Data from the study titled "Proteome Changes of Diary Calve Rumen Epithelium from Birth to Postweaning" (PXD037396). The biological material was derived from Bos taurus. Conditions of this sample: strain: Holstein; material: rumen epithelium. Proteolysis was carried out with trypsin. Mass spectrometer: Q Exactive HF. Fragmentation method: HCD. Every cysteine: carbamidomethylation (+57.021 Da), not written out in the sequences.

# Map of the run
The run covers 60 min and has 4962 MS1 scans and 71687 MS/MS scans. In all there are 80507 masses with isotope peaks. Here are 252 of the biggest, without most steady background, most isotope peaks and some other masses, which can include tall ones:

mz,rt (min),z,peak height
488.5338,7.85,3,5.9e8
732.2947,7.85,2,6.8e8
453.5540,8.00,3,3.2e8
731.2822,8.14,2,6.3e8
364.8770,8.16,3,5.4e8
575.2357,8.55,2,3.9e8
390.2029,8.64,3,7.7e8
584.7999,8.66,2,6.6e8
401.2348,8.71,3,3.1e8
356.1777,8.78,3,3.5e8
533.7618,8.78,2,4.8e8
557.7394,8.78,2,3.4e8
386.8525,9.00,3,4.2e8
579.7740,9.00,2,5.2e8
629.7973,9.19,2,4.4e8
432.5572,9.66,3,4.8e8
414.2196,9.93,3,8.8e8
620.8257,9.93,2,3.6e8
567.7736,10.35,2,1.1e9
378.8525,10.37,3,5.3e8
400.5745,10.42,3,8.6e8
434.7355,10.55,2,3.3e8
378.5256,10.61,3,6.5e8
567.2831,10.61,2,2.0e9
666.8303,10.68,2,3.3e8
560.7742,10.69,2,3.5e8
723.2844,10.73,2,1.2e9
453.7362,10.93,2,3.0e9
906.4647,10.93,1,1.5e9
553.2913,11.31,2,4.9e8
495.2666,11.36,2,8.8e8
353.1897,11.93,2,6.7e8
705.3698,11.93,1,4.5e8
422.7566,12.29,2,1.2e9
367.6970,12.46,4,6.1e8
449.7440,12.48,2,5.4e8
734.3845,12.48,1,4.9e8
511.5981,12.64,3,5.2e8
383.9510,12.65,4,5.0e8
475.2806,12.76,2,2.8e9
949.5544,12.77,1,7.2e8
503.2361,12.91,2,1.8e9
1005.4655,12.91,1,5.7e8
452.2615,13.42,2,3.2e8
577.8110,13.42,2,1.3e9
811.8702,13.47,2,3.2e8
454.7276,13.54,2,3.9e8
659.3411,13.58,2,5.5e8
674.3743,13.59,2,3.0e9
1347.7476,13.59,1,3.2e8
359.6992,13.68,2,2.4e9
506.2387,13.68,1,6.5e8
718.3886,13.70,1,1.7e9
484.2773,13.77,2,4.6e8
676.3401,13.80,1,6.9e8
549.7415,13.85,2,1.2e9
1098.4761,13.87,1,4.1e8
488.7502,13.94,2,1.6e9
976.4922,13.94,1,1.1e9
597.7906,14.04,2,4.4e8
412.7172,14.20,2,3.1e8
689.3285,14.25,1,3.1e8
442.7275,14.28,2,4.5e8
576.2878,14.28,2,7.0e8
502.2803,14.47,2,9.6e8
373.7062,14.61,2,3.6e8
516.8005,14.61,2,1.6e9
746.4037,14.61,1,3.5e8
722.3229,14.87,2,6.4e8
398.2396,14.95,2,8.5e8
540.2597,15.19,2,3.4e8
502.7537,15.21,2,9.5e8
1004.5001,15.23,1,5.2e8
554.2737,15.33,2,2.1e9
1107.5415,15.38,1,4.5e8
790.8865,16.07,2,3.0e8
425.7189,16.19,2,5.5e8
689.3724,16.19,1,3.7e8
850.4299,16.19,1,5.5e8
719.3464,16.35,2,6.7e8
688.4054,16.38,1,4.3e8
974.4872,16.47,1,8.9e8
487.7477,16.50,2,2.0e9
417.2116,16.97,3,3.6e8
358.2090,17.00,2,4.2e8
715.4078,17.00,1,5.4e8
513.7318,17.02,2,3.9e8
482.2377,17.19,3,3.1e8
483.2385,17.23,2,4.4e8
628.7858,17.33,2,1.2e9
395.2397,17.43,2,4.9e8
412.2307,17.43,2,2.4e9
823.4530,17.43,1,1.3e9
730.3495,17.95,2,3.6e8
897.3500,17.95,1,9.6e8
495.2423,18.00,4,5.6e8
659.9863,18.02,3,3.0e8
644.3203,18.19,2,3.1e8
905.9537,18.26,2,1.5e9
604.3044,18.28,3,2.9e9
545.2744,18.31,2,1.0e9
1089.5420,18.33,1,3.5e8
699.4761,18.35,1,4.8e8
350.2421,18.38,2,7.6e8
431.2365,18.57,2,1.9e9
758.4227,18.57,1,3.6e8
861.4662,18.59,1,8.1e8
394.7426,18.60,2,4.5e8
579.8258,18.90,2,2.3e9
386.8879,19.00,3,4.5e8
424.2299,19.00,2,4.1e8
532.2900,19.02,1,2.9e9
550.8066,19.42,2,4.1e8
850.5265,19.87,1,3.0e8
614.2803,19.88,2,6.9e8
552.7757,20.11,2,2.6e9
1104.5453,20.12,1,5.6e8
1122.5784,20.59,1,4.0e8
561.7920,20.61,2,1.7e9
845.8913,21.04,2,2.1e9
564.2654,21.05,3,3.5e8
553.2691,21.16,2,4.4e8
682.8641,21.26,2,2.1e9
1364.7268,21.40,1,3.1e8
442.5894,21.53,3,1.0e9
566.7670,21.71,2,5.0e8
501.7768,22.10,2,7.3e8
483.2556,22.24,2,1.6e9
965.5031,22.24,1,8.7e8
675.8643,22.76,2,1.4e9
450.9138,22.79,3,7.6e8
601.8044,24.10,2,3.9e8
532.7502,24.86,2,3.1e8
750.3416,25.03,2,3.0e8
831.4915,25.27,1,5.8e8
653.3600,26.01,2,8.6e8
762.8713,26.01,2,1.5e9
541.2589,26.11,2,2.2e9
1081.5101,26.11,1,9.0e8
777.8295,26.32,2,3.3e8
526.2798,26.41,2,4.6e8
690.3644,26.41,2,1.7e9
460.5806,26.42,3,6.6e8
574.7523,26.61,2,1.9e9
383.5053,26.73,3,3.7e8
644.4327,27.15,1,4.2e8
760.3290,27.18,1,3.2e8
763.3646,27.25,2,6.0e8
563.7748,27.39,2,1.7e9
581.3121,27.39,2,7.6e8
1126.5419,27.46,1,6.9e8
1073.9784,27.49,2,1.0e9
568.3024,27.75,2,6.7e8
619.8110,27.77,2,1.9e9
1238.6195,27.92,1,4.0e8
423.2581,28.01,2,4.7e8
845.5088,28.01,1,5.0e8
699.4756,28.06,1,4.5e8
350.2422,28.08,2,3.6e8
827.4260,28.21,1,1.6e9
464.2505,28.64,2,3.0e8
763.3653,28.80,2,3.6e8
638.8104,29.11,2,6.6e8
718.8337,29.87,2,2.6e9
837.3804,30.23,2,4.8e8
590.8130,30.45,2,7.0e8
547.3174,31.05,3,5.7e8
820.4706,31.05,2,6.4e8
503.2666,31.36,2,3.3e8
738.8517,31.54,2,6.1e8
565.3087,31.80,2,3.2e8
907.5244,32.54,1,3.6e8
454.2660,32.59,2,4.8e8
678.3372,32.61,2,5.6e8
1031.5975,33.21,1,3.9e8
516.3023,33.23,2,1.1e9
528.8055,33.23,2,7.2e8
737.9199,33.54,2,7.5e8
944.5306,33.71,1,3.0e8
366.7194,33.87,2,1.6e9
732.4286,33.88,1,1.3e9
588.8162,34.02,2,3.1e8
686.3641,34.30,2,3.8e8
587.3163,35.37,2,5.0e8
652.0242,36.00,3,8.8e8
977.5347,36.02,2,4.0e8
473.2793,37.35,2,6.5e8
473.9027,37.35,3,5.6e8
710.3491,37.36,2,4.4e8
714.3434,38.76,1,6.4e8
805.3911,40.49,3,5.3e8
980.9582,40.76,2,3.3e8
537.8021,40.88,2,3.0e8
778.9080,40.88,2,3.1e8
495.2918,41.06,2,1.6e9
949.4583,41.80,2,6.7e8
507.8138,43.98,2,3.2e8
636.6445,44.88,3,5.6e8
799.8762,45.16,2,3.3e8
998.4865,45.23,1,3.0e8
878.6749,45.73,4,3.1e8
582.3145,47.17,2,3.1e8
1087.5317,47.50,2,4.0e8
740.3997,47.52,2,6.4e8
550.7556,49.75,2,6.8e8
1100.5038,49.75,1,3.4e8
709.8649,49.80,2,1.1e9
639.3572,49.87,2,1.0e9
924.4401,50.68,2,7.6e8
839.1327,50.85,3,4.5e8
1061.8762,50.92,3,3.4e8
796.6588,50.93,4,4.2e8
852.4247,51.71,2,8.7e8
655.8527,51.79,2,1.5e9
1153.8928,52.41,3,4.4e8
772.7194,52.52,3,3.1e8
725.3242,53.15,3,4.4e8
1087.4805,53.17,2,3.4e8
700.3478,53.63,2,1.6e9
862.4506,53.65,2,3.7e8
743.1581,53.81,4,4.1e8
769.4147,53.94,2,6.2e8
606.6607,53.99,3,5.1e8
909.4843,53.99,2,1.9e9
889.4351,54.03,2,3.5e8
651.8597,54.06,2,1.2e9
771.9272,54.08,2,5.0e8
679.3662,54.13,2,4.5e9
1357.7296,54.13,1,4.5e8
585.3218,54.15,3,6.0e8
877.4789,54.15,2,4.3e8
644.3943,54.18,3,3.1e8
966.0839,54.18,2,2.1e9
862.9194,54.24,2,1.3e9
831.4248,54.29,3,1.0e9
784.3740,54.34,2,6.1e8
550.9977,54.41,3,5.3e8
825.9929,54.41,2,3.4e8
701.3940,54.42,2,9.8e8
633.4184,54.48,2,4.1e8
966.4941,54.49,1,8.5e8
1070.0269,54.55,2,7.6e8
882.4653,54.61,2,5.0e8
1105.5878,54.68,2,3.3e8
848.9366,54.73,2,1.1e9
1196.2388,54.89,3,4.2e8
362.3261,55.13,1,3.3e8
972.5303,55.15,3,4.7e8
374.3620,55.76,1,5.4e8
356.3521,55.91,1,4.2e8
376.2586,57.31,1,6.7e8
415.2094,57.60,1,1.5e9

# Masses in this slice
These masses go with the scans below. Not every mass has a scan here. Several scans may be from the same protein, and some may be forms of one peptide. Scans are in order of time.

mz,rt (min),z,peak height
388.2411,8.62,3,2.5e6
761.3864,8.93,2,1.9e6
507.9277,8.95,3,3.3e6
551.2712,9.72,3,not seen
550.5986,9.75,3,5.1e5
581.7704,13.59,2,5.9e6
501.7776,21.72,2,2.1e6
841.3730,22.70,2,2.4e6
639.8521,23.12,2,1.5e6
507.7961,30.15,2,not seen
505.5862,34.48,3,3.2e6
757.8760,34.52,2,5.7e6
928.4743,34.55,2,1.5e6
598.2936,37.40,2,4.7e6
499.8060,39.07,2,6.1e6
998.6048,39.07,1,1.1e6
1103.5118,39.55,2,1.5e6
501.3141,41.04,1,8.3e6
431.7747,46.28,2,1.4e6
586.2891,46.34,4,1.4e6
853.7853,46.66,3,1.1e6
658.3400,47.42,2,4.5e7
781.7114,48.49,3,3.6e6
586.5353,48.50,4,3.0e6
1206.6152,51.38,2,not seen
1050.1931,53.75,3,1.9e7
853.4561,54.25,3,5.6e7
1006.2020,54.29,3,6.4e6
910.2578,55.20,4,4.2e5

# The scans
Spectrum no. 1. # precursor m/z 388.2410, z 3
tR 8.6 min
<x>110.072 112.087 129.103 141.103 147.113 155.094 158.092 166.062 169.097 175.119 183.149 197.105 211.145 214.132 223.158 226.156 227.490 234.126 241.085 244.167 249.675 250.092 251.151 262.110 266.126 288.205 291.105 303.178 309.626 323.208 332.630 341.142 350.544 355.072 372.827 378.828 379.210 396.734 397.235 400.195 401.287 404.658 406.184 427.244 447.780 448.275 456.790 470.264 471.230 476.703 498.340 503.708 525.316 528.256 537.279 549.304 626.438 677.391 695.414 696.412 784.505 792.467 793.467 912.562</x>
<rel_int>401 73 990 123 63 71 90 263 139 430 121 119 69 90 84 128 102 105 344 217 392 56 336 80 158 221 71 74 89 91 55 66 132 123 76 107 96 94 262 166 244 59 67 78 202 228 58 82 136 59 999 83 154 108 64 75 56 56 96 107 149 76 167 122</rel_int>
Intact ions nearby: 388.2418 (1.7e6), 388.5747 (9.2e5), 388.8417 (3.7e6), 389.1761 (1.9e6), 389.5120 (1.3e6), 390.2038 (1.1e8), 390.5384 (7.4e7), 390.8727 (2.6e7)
Candidate: IHQGTKPILR
Confidence: very strong
Labelled peaks: 175.119 -> y1 | 288.205 -> y2 | 401.287 -> y3 | 498.340 -> y4 | 249.675 -> y4 2+ | 626.438 -> y5 | 784.505 -> y7 | 912.562 -> y8 | 456.790 -> y8 2+ | 525.316 -> y9 2+ | 350.544 -> y9 3+ | 251.151 -> b2 | 379.210 -> b3 | 537.279 -> b5 | 158.092 -> y1-NH3 | 447.780 -> y8-H2O 2+ | 448.275 -> y8-NH3 2+ | 223.158 -> a2 | 183.149 -> int. PI-CO | 211.145 -> int. PI | 226.156 -> int. KP | 266.126 -> int. HQ | 110.072 -> H immonium | 112.087 -> R-NH3 immonium

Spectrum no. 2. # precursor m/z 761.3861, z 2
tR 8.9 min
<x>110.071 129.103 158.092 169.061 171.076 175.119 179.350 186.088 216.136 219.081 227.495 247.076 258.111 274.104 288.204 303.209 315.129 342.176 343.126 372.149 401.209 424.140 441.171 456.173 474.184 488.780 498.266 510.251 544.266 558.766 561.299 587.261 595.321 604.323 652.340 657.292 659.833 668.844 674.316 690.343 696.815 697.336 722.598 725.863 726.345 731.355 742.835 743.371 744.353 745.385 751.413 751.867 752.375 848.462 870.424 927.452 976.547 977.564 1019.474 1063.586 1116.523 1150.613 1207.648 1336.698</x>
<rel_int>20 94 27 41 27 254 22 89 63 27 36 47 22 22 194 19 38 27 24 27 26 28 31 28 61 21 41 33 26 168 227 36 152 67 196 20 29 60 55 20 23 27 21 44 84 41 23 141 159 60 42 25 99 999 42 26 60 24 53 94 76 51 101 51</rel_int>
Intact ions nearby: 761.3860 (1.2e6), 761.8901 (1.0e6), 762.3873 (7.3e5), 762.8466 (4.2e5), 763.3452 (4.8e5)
Candidate: ANEGSSKPVGPPPER
Confidence: very strong
Labelled peaks: 175.119 -> y1 | 401.209 -> y3 | 498.266 -> y4 | 595.321 -> y5 | 652.340 -> y6 | 751.413 -> y7 | 848.462 -> y8 | 976.547 -> y9 | 488.780 -> y9 2+ | 1063.586 -> y10 | 1150.613 -> y11 | 1207.648 -> y12 | 604.323 -> y12 2+ | 1336.698 -> y13 | 668.844 -> y13 2+ | 725.863 -> y14 2+ | 186.088 -> b2 | 315.129 -> b3 | 372.149 -> b4 | 674.316 -> b7 | 870.424 -> b9 | 927.452 -> b10 | 659.833 -> y13-H2O 2+ | 169.061 -> b2-NH3 | 441.171 -> b5-H2O | 657.292 -> b7-NH3 | 158.092 -> a2 | 752.375 -> precursor-H2O 2+ | 274.104 -> int. EGS

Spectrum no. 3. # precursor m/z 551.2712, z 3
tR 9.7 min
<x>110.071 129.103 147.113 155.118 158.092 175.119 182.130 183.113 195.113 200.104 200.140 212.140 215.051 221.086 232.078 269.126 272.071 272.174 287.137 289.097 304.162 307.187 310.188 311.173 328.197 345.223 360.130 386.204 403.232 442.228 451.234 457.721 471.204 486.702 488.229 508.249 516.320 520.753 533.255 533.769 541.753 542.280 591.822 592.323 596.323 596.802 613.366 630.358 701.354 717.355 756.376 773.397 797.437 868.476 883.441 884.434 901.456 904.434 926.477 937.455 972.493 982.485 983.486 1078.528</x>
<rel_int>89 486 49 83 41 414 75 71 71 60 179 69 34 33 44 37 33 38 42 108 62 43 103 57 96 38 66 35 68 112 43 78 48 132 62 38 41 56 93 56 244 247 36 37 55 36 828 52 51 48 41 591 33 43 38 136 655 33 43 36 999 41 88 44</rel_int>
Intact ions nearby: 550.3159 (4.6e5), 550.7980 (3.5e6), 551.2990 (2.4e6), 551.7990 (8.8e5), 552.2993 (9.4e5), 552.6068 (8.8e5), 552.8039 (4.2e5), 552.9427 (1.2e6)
Candidate: ACQVAHDHTDQVIR as its M+2 isotope
Confidence: weak
Labelled peaks: 175.119 -> y1 | 630.358 -> y5 | 868.476 -> y7 | 983.486 -> y8 | 232.078 -> b2 | 360.130 -> b3 | 158.092 -> y1-NH3 | 701.354 -> y12-NH3 2+ | 110.071 -> H immonium

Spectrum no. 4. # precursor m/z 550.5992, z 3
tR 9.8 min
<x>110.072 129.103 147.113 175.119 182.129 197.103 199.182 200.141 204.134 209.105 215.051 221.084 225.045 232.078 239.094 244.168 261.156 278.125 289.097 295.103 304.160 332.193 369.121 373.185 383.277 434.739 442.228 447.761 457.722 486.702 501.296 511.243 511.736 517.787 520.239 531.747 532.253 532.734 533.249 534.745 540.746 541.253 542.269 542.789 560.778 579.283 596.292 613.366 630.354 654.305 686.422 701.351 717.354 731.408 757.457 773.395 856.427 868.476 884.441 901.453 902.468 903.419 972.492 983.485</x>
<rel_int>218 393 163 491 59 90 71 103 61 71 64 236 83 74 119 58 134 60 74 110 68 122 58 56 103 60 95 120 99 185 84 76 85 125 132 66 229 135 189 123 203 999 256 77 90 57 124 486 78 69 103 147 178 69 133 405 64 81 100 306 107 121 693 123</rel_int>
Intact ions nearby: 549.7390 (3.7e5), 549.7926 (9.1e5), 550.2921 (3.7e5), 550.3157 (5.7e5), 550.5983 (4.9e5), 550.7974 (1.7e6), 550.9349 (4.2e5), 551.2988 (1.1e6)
Candidate: ACQVAHDHTDQVIR
Confidence: very strong
Labelled peaks: 175.119 -> y1 | 630.354 -> y5 | 731.408 -> y6 | 868.476 -> y7 | 434.739 -> y7 2+ | 983.485 -> y8 | 560.778 -> y9 2+ | 596.292 -> y10 2+ | 232.078 -> b2 | 701.351 -> y12-NH3 2+ | 110.072 -> H immonium
Probably mixed in: M[Oxidation]GHAGAIIAGGK [z=2] - 147.113 -> y1 | 204.134 -> y2 | 261.156 -> y3 | 332.193 -> y4 | 654.305 -> b7 | 686.422 -> y8 | 757.457 -> y9

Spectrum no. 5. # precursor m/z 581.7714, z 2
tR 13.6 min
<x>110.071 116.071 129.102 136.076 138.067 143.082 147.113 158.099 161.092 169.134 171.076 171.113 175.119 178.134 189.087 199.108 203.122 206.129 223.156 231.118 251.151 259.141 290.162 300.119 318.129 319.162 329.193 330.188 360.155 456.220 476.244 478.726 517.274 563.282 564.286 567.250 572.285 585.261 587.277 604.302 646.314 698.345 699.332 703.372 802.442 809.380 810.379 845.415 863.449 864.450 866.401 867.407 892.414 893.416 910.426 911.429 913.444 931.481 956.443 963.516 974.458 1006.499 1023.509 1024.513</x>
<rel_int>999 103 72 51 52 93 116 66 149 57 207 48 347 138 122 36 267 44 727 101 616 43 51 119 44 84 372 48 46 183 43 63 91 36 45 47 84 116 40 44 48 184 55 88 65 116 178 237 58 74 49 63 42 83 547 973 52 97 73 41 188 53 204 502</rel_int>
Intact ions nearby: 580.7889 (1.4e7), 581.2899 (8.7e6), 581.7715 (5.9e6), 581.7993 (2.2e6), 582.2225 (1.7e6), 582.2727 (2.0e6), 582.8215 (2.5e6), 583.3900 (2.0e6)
Candidate: STEFLEHGDK
Confidence: very strong
Labelled peaks: 147.113 -> y1 | 319.162 -> y3 | 456.220 -> y4 | 585.261 -> y5 | 698.345 -> y6 | 845.415 -> y7 | 974.458 -> y8 | 189.087 -> b2 | 318.129 -> b3 | 129.102 -> y1-H2O | 567.250 -> y5-H2O | 956.443 -> y8-H2O | 478.726 -> y8-H2O 2+ | 171.076 -> b2-H2O | 300.119 -> b3-H2O | 161.092 -> a2 | 110.071 -> H immonium
Probably mixed in: HLTYENVER [z=2] - 175.119 -> y1 | 251.151 -> b2 | 517.274 -> y4 | 646.314 -> y5 | 809.380 -> y6 | 910.426 -> y7 | 1023.509 -> y8

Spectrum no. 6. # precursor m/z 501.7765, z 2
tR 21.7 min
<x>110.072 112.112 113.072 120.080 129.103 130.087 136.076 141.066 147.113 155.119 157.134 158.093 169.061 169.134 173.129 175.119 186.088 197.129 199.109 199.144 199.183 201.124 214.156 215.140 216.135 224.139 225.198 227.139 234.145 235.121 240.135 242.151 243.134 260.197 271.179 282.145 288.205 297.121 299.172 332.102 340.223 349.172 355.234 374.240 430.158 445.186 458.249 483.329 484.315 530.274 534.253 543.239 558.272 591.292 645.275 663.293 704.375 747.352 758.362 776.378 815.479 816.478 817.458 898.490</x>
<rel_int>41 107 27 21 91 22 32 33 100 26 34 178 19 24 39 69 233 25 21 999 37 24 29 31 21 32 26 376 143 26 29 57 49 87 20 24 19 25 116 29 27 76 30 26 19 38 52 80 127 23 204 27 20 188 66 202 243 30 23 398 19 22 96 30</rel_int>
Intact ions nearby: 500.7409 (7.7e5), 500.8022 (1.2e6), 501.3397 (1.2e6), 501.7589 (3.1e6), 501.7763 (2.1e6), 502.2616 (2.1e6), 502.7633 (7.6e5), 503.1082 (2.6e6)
Candidate: NAIIGCNLK
Confidence: very strong
Labelled peaks: 147.113 -> y1 | 260.197 -> y2 | 374.240 -> y3 | 591.292 -> y5 | 704.375 -> y6 | 817.458 -> y7 | 186.088 -> b2 | 299.172 -> b3 | 129.103 -> y1-H2O | 130.087 -> y1-NH3 | 169.061 -> b2-NH3 | 282.145 -> b3-NH3 | 158.093 -> a2 | 271.179 -> a3 | 332.102 -> int. GCN | 355.234 -> int. AIIG | 445.186 -> int. IGCN

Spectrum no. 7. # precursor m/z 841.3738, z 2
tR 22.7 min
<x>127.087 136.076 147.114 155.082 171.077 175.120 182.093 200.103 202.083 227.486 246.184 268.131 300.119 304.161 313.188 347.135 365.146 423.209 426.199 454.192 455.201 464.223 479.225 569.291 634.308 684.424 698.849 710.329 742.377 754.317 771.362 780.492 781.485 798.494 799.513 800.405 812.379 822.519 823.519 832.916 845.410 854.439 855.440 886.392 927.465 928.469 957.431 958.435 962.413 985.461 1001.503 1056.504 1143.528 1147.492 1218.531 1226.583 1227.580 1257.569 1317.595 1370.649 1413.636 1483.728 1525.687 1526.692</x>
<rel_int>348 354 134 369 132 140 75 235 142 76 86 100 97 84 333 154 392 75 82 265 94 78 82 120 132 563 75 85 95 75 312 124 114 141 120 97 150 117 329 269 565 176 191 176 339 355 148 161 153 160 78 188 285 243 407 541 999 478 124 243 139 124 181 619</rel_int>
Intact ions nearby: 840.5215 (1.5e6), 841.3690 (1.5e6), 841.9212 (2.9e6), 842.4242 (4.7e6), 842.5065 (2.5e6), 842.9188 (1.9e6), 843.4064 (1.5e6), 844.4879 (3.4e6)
Candidate: NSYVAGQYDDTASYK
Confidence: very strong
Labelled peaks: 147.114 -> y1 | 569.291 -> y5 | 962.413 -> y8 | 1147.492 -> y10 | 1218.531 -> y11 | 1317.595 -> y12 | 202.083 -> b2 | 365.146 -> b3 | 464.223 -> b4 | 347.135 -> b3-H2O | 136.076 -> Y immonium

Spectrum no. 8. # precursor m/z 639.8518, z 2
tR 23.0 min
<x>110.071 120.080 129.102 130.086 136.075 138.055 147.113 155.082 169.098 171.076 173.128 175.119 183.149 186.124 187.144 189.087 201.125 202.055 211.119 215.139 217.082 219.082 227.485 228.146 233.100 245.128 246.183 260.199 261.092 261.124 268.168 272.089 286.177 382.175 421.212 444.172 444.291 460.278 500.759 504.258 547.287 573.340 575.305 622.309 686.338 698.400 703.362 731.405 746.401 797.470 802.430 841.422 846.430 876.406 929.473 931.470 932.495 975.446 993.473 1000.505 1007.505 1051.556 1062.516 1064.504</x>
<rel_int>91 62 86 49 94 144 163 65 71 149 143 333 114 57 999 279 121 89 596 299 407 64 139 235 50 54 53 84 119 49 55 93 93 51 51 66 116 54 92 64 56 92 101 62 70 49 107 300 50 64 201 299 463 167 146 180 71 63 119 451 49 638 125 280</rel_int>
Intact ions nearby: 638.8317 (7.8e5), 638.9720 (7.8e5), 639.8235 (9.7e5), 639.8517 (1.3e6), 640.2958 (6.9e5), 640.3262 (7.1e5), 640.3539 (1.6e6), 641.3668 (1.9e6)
Candidate: ARPIPYVYGSR
Confidence: very strong
Labelled peaks: 175.119 -> y1 | 841.422 -> y7 | 421.212 -> y7 2+ | 1051.556 -> y9 | 228.146 -> b2 | 268.168 -> b5 2+ | 698.400 -> b6 | 797.470 -> b7 | 245.128 -> y2-NH3 | 211.119 -> b2-NH3 | 500.759 -> b9-NH3 2+ | 136.075 -> Y immonium
Probably mixed in: SEMEVQDAELK [z=2] - 147.113 -> y1 | 217.082 -> b2 | 260.199 -> y2 | 460.278 -> y4 | 575.305 -> y5 | 703.362 -> y6 | 802.430 -> y7 | 931.470 -> y8 | 1062.516 -> y9

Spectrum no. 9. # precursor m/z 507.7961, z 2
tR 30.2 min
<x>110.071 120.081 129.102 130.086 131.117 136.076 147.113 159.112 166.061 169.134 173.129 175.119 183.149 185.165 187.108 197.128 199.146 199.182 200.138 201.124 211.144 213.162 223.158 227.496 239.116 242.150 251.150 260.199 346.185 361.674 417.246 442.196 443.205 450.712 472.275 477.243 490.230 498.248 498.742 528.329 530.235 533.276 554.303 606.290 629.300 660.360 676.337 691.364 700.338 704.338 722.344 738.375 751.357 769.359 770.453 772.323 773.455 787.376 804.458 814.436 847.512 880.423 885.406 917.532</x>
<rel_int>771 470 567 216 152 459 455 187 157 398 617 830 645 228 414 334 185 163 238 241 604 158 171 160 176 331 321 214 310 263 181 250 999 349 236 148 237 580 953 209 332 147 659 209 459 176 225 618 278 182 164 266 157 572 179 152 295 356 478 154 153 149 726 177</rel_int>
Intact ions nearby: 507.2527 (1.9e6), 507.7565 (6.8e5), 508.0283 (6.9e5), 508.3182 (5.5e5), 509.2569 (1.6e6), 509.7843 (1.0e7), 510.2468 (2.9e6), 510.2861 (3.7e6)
Candidate: PLLHHIER
Confidence: very strong
Labelled peaks: 175.119 -> y1 | 417.246 -> y3 | 554.303 -> y4 | 691.364 -> y5 | 346.185 -> y5 2+ | 917.532 -> y7 | 211.144 -> b2 | 183.149 -> a2 | 110.071 -> H immonium

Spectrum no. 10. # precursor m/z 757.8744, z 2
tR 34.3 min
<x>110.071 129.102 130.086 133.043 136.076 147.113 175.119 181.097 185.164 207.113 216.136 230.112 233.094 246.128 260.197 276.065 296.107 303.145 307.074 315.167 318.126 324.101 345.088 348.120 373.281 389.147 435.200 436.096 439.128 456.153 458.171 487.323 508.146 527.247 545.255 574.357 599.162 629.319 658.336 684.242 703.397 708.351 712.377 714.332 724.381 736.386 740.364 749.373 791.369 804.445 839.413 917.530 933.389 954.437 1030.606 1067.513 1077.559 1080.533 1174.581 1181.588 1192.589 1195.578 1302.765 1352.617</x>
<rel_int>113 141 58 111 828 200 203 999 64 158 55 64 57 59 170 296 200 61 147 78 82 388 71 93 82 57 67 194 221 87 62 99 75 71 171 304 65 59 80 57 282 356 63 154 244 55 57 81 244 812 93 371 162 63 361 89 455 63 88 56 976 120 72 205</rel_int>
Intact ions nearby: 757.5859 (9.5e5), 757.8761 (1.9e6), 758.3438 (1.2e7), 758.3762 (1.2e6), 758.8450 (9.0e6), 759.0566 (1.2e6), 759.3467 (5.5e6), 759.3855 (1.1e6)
Candidate: YRDQIDYIICR
Confidence: very strong
Labelled peaks: 175.119 -> y1 | 724.381 -> y5 | 839.413 -> y6 | 1195.578 -> y9 | 435.200 -> b3 | 791.369 -> b6 | 954.437 -> b7 | 1067.513 -> b8 | 318.126 -> y2-NH3 | 303.145 -> b2-NH3 | 545.255 -> b4-H2O | 658.336 -> b5-H2O | 749.373 -> precursor-NH3 2+ | 133.043 -> C(cam) immonium | 136.076 -> Y immonium
Probably mixed in: YCDCLTESNLIK [z=2] - 147.113 -> y1 | 260.197 -> y2 | 324.101 -> b2 | 373.281 -> y3 | 439.128 -> b3 | 487.323 -> y4 | 574.357 -> y5 | 599.162 -> b4 | 703.397 -> y6 | 804.445 -> y7 | 917.530 -> y8 | 1077.559 -> y9 | 1192.589 -> y10 | 1352.617 -> y11

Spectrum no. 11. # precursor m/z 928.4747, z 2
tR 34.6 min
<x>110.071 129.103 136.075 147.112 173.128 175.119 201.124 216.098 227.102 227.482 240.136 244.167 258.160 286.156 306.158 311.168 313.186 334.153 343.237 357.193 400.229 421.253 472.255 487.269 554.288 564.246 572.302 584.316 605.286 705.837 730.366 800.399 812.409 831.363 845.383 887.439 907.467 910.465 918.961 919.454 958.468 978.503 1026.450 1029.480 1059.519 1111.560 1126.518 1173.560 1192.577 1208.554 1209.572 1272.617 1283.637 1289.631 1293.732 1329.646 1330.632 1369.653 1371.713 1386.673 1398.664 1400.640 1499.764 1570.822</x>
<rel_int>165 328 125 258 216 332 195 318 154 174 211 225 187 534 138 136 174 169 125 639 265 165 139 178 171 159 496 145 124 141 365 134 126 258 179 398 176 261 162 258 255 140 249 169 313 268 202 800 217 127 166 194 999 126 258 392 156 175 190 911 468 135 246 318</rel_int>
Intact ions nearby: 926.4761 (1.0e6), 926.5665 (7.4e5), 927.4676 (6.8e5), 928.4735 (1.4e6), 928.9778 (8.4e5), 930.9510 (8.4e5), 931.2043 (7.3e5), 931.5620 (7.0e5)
Candidate: VWALGGVNTASQNASPQR
Confidence: very strong
Labelled peaks: 175.119 -> y1 | 400.229 -> y3 | 487.269 -> y4 | 800.399 -> y7 | 887.439 -> y8 | 958.468 -> y9 | 1059.519 -> y10 | 1173.560 -> y11 | 1272.617 -> y12 | 1329.646 -> y13 | 1386.673 -> y14 | 1499.764 -> y15 | 1570.822 -> y16 | 286.156 -> b2 | 357.193 -> b3 | 584.316 -> b6 | 1369.653 -> y14-NH3 | 258.160 -> a2 | 919.454 -> precursor-H2O 2+ | 216.098 -> int. NT

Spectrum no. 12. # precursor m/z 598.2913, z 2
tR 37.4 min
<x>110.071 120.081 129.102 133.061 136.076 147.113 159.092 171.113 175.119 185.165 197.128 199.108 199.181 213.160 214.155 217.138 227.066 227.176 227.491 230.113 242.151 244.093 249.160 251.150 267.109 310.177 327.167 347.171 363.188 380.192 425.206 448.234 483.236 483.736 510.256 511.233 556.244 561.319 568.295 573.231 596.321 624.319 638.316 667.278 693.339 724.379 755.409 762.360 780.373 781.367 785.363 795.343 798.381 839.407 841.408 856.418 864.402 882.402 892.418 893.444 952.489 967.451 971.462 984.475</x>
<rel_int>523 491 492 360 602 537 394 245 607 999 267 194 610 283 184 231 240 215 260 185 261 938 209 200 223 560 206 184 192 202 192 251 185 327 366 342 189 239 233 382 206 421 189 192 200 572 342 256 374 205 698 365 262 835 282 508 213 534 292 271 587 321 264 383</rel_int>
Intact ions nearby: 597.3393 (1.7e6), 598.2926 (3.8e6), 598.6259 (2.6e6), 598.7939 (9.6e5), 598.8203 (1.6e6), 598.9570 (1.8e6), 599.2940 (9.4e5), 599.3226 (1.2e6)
Compared with scan 10, this peptide measures about 319.17 Da lighter. The peaks in common include that scan's y1, y5 and y6.
Candidate: DQIDYIICR
Confidence: very strong
Labelled peaks: 175.119 -> y1 | 448.234 -> y3 | 561.319 -> y4 | 724.379 -> y5 | 839.407 -> y6 | 952.489 -> y7 | 244.093 -> b2 | 227.066 -> b2-NH3 | 136.076 -> Y immonium
Probably mixed in: MLEHLSSLPTQMDYK [z=3] - 147.113 -> y1 | 310.177 -> y2 | 425.206 -> y3 | 511.233 -> b4 | 556.244 -> y4 | 624.319 -> b5 | 798.381 -> b7 | 882.402 -> y7

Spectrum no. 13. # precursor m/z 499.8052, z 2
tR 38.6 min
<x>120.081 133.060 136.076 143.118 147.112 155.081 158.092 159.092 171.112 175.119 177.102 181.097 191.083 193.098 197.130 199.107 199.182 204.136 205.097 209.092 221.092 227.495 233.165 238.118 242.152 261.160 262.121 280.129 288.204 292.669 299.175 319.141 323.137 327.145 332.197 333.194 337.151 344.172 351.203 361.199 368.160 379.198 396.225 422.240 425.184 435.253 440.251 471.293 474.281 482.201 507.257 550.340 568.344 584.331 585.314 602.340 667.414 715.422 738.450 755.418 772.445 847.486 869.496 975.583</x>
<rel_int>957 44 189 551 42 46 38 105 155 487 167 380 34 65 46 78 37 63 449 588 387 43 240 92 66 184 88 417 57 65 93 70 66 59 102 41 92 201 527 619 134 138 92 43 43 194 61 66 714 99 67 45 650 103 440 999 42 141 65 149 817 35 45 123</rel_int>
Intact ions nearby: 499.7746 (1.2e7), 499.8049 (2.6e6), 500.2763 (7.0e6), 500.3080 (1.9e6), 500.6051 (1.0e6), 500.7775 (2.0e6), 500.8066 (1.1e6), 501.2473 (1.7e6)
Candidate: LFAVPPNLK
Confidence: very strong
Labelled peaks: 147.112 -> y1 | 471.293 -> y4 | 568.344 -> y5 | 667.414 -> y6 | 738.450 -> y7 | 261.160 -> b2 | 332.197 -> b3 | 233.165 -> a2 | 120.081 -> F immonium

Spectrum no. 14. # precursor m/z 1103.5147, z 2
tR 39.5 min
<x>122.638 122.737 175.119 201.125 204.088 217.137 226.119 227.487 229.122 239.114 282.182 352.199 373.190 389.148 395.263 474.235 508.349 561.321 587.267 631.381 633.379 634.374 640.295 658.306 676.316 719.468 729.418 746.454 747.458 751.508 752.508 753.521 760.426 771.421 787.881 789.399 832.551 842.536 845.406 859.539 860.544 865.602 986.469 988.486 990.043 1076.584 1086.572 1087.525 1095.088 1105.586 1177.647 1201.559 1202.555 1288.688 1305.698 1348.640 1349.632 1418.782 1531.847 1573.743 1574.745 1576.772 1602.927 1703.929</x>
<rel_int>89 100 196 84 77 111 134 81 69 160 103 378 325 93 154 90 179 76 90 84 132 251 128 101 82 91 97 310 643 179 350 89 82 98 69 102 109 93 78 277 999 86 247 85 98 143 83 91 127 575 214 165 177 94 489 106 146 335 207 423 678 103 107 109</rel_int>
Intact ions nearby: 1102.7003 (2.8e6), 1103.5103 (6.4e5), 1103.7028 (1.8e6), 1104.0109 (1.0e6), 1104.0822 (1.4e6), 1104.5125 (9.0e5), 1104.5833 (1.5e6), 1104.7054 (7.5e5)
Candidate: MIQMEPQFGGTPCPETVQR
Confidence: strong
Labelled peaks: 175.119 -> y1 | 986.469 -> y8 | 1087.525 -> y9 | 1201.559 -> y11 | 1348.640 -> y12 | 1573.743 -> y14 | 373.190 -> b3 | 1202.555 -> b11-H2O | 217.137 -> a2 | 1349.632 -> y12 isotope | 1574.745 -> y14 isotope
Probably mixed in: EVTSSTALIQTSKTEITELR [z=2] - 631.381 -> y5 | 676.316 -> b7 | 789.399 -> b8 | 1177.647 -> y10 | 1305.698 -> y11 | 1418.782 -> y12

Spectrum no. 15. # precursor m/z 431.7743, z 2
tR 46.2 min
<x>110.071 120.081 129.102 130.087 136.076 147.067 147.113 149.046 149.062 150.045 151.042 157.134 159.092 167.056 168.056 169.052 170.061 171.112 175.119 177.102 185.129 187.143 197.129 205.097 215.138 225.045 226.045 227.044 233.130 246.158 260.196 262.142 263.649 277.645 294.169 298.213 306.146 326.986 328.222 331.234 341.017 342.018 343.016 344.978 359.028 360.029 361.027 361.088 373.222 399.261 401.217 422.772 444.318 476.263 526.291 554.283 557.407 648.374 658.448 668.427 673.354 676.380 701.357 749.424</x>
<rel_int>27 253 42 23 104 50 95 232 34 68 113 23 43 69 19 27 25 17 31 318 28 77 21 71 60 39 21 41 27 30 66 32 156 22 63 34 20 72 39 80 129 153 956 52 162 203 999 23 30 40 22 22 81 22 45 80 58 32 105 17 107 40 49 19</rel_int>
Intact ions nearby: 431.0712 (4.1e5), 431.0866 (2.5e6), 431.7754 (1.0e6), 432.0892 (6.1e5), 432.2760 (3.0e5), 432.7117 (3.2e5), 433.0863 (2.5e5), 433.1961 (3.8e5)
Candidate: GFTLIALK
Confidence: very strong
Labelled peaks: 147.113 -> y1 | 260.196 -> y2 | 331.234 -> y3 | 444.318 -> y4 | 557.407 -> y5 | 658.448 -> y6 | 205.097 -> b2 | 306.146 -> b3 | 129.102 -> y1-H2O | 130.087 -> y1-NH3 | 401.217 -> b4-H2O | 177.102 -> a2 | 422.772 -> precursor-H2O 2+ | 298.213 -> int. LIA | 328.222 -> int. TLI | 399.261 -> int. TLIA | 120.081 -> F immonium

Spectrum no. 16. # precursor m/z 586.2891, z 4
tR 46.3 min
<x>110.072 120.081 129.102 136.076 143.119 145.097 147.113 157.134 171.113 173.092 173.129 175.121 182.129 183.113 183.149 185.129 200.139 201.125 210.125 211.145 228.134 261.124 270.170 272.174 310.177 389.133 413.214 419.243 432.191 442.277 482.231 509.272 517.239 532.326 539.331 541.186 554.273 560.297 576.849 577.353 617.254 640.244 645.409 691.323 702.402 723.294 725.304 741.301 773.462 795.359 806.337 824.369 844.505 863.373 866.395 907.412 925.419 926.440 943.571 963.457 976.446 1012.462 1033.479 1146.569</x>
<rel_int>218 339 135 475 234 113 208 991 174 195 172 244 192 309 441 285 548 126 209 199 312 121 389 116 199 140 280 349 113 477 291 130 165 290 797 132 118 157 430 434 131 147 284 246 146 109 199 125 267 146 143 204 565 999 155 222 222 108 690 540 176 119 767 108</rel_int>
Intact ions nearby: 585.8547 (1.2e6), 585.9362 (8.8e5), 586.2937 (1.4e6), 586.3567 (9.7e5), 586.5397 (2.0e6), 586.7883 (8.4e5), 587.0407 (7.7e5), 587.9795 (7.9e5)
Candidate: ALCNHEVTVTAIGIGDMFHEK
Confidence: very strong
Labelled peaks: 147.113 -> y1 | 413.214 -> y3 | 691.323 -> y5 | 863.373 -> y7 | 432.191 -> y7 2+ | 976.446 -> y8 | 1033.479 -> y9 | 517.239 -> y9 2+ | 1146.569 -> y10 | 185.129 -> b2 | 725.304 -> b6 | 824.369 -> b7 | 925.419 -> b8 | 129.102 -> y1-H2O | 907.412 -> b8-H2O | 554.273 -> b10-H2O 2+ | 157.134 -> a2 | 541.186 -> int. CNHE | 110.072 -> H immonium | 120.081 -> F immonium
Probably mixed in: QVVAQILPFR [z=2] - 175.121 -> y1 | 228.134 -> b2 | 419.243 -> y3 | 532.326 -> y4 | 645.409 -> y5 | 773.462 -> y6 | 844.505 -> y7 | 943.571 -> y8

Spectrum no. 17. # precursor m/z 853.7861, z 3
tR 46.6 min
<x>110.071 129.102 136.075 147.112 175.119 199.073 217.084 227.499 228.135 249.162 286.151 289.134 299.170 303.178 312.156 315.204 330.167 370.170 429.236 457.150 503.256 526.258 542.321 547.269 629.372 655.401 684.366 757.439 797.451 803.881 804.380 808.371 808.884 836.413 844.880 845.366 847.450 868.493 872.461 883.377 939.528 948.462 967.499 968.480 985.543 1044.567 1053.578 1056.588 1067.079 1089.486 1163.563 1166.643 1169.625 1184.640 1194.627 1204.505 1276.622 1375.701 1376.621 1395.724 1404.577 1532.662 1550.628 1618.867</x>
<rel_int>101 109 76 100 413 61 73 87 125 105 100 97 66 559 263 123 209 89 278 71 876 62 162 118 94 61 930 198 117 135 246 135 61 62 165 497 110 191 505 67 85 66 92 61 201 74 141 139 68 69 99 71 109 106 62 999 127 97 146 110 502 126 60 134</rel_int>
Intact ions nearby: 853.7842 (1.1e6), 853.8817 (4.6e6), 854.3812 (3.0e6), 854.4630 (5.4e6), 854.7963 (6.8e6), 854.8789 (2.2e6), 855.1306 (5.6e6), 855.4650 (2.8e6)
Candidate: YLNSFSHVGTGIVQAIN[Deamidated]QVVQGAR
Confidence: strong
Labelled peaks: 175.119 -> y1 | 303.178 -> y3 | 629.372 -> y6 | 757.439 -> y7 | 872.461 -> y8 | 985.543 -> y9 | 1056.588 -> y10 | 1184.640 -> y11 | 948.462 -> b8 | 1163.563 -> b11 | 1276.622 -> b12 | 1375.701 -> b13 | 286.151 -> y3-NH3 | 797.451 -> y16-H2O 2+ | 249.162 -> a2 | 299.170 -> int. VQA | 110.071 -> H immonium | 136.075 -> Y immonium

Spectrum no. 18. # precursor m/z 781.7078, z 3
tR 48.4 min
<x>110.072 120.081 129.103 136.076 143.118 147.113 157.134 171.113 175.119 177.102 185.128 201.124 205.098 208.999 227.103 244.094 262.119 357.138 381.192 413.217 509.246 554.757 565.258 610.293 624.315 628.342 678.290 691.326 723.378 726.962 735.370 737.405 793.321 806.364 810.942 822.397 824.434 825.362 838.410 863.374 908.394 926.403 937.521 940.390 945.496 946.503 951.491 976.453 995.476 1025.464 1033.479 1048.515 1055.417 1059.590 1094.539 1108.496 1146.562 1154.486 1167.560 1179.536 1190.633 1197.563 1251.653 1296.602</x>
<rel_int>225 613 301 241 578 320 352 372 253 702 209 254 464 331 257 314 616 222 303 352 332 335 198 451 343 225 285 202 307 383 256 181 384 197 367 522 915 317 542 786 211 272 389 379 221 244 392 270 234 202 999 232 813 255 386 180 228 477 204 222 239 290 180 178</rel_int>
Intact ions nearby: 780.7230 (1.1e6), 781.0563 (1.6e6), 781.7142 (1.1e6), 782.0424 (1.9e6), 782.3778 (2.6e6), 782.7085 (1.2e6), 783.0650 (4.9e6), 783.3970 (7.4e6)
Relative to scan 16, the neutral mass is about 0.97 Da heavier. Shared peaks include that scan's b2, y1, y3, y5, y7, y8, y9 and y10. Shifted by that mass: that scan's b7 to 825.362, b8 to 926.403.
Candidate: ALCN[Deamidated]HEVTVTAIGIGDMFHEK
Confidence: strong
Labelled peaks: 147.113 -> y1 | 413.217 -> y3 | 691.326 -> y5 | 806.364 -> y6 | 863.374 -> y7 | 976.453 -> y8 | 1033.479 -> y9 | 1146.562 -> y10 | 185.128 -> b2 | 825.362 -> b7 | 926.403 -> b8 | 1025.464 -> b9 | 1197.563 -> b11 | 129.103 -> y1-H2O | 908.394 -> b8-H2O | 1108.496 -> b10-H2O | 554.757 -> b10-H2O 2+ | 1179.536 -> b11-H2O | 157.134 -> a2 | 110.072 -> H immonium | 120.081 -> F immonium

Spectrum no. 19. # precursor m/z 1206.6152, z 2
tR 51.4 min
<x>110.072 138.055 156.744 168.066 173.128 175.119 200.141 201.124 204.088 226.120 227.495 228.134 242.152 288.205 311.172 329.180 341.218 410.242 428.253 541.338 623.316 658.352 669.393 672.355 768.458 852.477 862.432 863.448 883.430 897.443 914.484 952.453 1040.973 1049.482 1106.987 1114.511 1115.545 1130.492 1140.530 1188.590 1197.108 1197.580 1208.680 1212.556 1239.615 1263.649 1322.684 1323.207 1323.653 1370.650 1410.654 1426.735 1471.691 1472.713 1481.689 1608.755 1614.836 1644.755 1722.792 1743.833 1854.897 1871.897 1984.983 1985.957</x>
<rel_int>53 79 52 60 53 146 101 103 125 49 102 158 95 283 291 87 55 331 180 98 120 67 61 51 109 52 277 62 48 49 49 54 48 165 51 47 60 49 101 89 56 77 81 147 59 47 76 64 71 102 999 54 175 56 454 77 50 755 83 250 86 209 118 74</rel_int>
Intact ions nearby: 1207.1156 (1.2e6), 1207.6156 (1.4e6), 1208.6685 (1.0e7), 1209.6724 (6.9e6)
Candidate: NLTVIQVYAPTPYAEEGEVYR
Confidence: very strong
Labelled peaks: 175.119 -> y1 | 623.316 -> y5 | 952.453 -> y8 | 1212.556 -> y10 | 1410.654 -> y12 | 1481.689 -> y13 | 1644.755 -> y14 | 1743.833 -> y15 | 1871.897 -> y16 | 1984.983 -> y17 | 228.134 -> b2 | 329.180 -> b3 | 428.253 -> b4 | 541.338 -> b5 | 669.393 -> b6 | 768.458 -> b7 | 311.172 -> b3-H2O | 410.242 -> b4-H2O | 914.484 -> b8-NH3 | 200.141 -> a2 | 1197.580 -> precursor-H2O 2+ | 173.128 -> int. TV-CO | 201.124 -> int. TV | 242.152 -> int. IQ | 341.218 -> int. VIQ

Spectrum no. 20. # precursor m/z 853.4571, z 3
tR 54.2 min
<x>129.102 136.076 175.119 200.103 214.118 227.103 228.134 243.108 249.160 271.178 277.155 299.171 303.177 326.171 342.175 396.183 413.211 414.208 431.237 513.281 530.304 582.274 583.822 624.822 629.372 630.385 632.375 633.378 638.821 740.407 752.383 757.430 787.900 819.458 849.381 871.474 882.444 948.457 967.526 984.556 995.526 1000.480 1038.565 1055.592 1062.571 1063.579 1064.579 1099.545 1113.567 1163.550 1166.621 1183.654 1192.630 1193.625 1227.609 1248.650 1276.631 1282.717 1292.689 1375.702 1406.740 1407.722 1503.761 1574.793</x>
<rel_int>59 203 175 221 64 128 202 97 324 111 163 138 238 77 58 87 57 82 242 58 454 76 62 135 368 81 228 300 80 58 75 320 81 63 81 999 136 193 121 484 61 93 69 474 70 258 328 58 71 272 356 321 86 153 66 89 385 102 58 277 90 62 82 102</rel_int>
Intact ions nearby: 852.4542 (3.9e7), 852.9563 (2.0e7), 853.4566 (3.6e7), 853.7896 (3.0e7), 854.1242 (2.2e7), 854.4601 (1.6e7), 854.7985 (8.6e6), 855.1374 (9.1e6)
Compared with scan 17, the neutral mass is about 0.99 Da lighter. The peaks in common include that scan's b8, b11, b12, b13, y1, y3, y6 and y7. Moved by the same mass: scan 17's y8 to 871.474, y9 to 984.556, y10 to 1055.592, y11 to 1183.654.
Candidate: YLNSFSHVGTGIVQAINQVVQGAR
Confidence: very strong
Labelled peaks: 175.119 -> y1 | 303.177 -> y3 | 431.237 -> y4 | 530.304 -> y5 | 629.372 -> y6 | 757.430 -> y7 | 871.474 -> y8 | 984.556 -> y9 | 1055.592 -> y10 | 1183.654 -> y11 | 1282.717 -> y12 | 967.526 -> y19 2+ | 277.155 -> b2 | 849.381 -> b7 | 948.457 -> b8 | 1163.550 -> b11 | 582.274 -> b11 2+ | 1276.631 -> b12 | 638.821 -> b12 2+ | 1375.702 -> b13 | 1503.761 -> b14 | 752.383 -> b14 2+ | 1574.793 -> b15 | 787.900 -> b15 2+ | 1192.630 -> b23 2+ | 414.208 -> y4-NH3 | 513.281 -> y5-NH3 | 740.407 -> y7-NH3 | 1038.565 -> y10-NH3 | 1166.621 -> y11-NH3 | 583.822 -> y11-NH3 2+ | 249.160 -> a2 | 228.134 -> int. LN | 243.108 -> int. NQ | 342.175 -> int. NQV | 136.076 -> Y immonium
Probably mixed in: AAGVNVEPFWPGLFAK [z=2] - 200.103 -> b3 | 299.171 -> b4 | 632.375 -> y6 | 1062.571 -> y9

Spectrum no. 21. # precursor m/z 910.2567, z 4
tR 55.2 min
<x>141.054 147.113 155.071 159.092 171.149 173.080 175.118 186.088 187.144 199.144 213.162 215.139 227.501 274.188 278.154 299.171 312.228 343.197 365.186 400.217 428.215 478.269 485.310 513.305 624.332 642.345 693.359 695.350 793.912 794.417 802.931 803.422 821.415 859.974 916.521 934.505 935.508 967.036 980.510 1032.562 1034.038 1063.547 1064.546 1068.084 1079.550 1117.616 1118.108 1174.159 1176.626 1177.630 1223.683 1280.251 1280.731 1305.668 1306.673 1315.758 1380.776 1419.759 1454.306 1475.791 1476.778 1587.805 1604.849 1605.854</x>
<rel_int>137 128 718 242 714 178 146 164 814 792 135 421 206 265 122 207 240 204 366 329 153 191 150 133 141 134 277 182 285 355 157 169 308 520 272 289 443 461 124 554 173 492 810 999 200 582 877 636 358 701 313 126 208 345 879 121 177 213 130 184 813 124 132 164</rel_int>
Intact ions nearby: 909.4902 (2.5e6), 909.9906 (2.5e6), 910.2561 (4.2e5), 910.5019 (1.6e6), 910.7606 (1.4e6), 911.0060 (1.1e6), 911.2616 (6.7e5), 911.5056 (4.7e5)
Candidate: VVLWSFFEALVLVAMTLGQIYYLKRFFEVR
Confidence: strong
Labelled peaks: 175.118 -> y1 | 274.188 -> y2 | 859.974 -> y13 2+ | 916.521 -> y14 2+ | 967.036 -> y15 2+ | 1032.562 -> y16 2+ | 1068.084 -> y17 2+ | 1117.616 -> y18 2+ | 1174.159 -> y19 2+ | 1223.683 -> y20 2+ | 1280.251 -> y21 2+ | 1315.758 -> y22 2+ | 199.144 -> b2 | 312.228 -> b3 | 1079.550 -> b9 | 171.149 -> a2 | 299.171 -> int. LGQ | 159.092 -> W immonium | 1118.108 -> y18 2+ isotope
Probably mixed in: TLQGLEIELQSQLSMK [z=2] - 147.113 -> y1 | 215.139 -> b2 | 278.154 -> y2 | 343.197 -> b3 | 365.186 -> y3 | 400.217 -> b4 | 478.269 -> y4 | 513.305 -> b5 | 642.345 -> b6 | 693.359 -> y6 | 821.415 -> y7 | 934.505 -> y8 | 1063.547 -> y9 | 1176.626 -> y10 | 1305.668 -> y11

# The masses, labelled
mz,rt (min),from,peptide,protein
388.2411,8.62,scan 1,IHQGTKPILR,CLCA1
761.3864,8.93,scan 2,ANEGSSKPVGPPPER,AIF1L
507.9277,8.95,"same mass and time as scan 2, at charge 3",ANEGSSKPVGPPPER,AIF1L
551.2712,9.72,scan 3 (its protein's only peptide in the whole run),ACQVAHDHTDQVIR as its M+2 isotope (uncertain),"CYP4B1, if the peptide is right (rests on one peptide)"
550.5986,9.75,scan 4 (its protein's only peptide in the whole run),ACQVAHDHTDQVIR,CYP4B1 (rests on one peptide)
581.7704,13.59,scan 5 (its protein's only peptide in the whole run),STEFLEHGDK,Uncharacterized protein C5orf46 homolog (Q3T146) (rests on one peptide)
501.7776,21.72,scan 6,NAIIGCNLK,CFDP2
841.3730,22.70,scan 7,NSYVAGQYDDTASYK,G6PD
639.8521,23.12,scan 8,ARPIPYVYGSR,G6PD
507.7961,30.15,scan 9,PLLHHIER,G6PD
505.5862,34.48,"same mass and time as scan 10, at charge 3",YRDQIDYIICR,CFDP2
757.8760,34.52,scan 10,YRDQIDYIICR,CFDP2
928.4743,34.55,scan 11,VWALGGVNTASQNASPQR,CLCA1
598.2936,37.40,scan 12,DQIDYIICR,CFDP2
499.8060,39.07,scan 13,LFAVPPNLK,COL6A2
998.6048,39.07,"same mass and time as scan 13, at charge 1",LFAVPPNLK,COL6A2
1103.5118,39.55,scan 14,MIQMEPQFGGTPCPETVQR,SPON1
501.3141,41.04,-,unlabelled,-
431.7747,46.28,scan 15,GFTLIALK,SPON1
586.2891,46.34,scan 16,ALCNHEVTVTAIGIGDMFHEK,COL6A2
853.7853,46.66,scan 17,YLNSFSHVGTGIVQAIN[Deamidated]QVVQGAR,COL6A2
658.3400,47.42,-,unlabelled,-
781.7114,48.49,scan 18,ALCN[Deamidated]HEVTVTAIGIGDMFHEK,COL6A2
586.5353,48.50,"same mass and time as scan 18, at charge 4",ALCN[Deamidated]HEVTVTAIGIGDMFHEK,COL6A2
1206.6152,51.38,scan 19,NLTVIQVYAPTPYAEEGEVYR,CFDP2
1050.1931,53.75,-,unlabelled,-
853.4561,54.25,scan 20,YLNSFSHVGTGIVQAINQVVQGAR,COL6A2
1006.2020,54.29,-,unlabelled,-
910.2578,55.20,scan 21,VVLWSFFEALVLVAMTLGQIYYLKRFFEVR,TMED2

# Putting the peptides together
- Scans 1 and 11: 2 peptides of Calcium-activated chloride channel regulator 1 (CLCA1, F1MGZ5). These scans cover residues 614-623 and 675-692 of its 909 residues.
- Scans 6, 10, 12 and 19: 4 peptides of Craniofacial development protein 2 (CFDP2, O02751). These scans cover residues 316-324, 339-359 and 444-454 of its 592 residues.
- Scans 7, 8 and 9: 3 peptides of Glucose-6-phosphate 1-dehydrogenase (G6PD, A0AAA9SCJ6). These scans cover residues 175-189, 537-544 and 547-557 of its 585 residues.
- Scans 13, 16, 17, 18 and 20: 3 peptides of Collagen alpha-2(VI) chain (COL6A2, A0AAA9TXG2). These scans cover residues 195-203, 754-774 and 918-941 of its 1027 residues.
- Scans 14 and 15: 2 peptides of Spondin-1 (SPON1, Q9GLX9). These scans cover residues 92-99 and 694-712 of its 807 residues.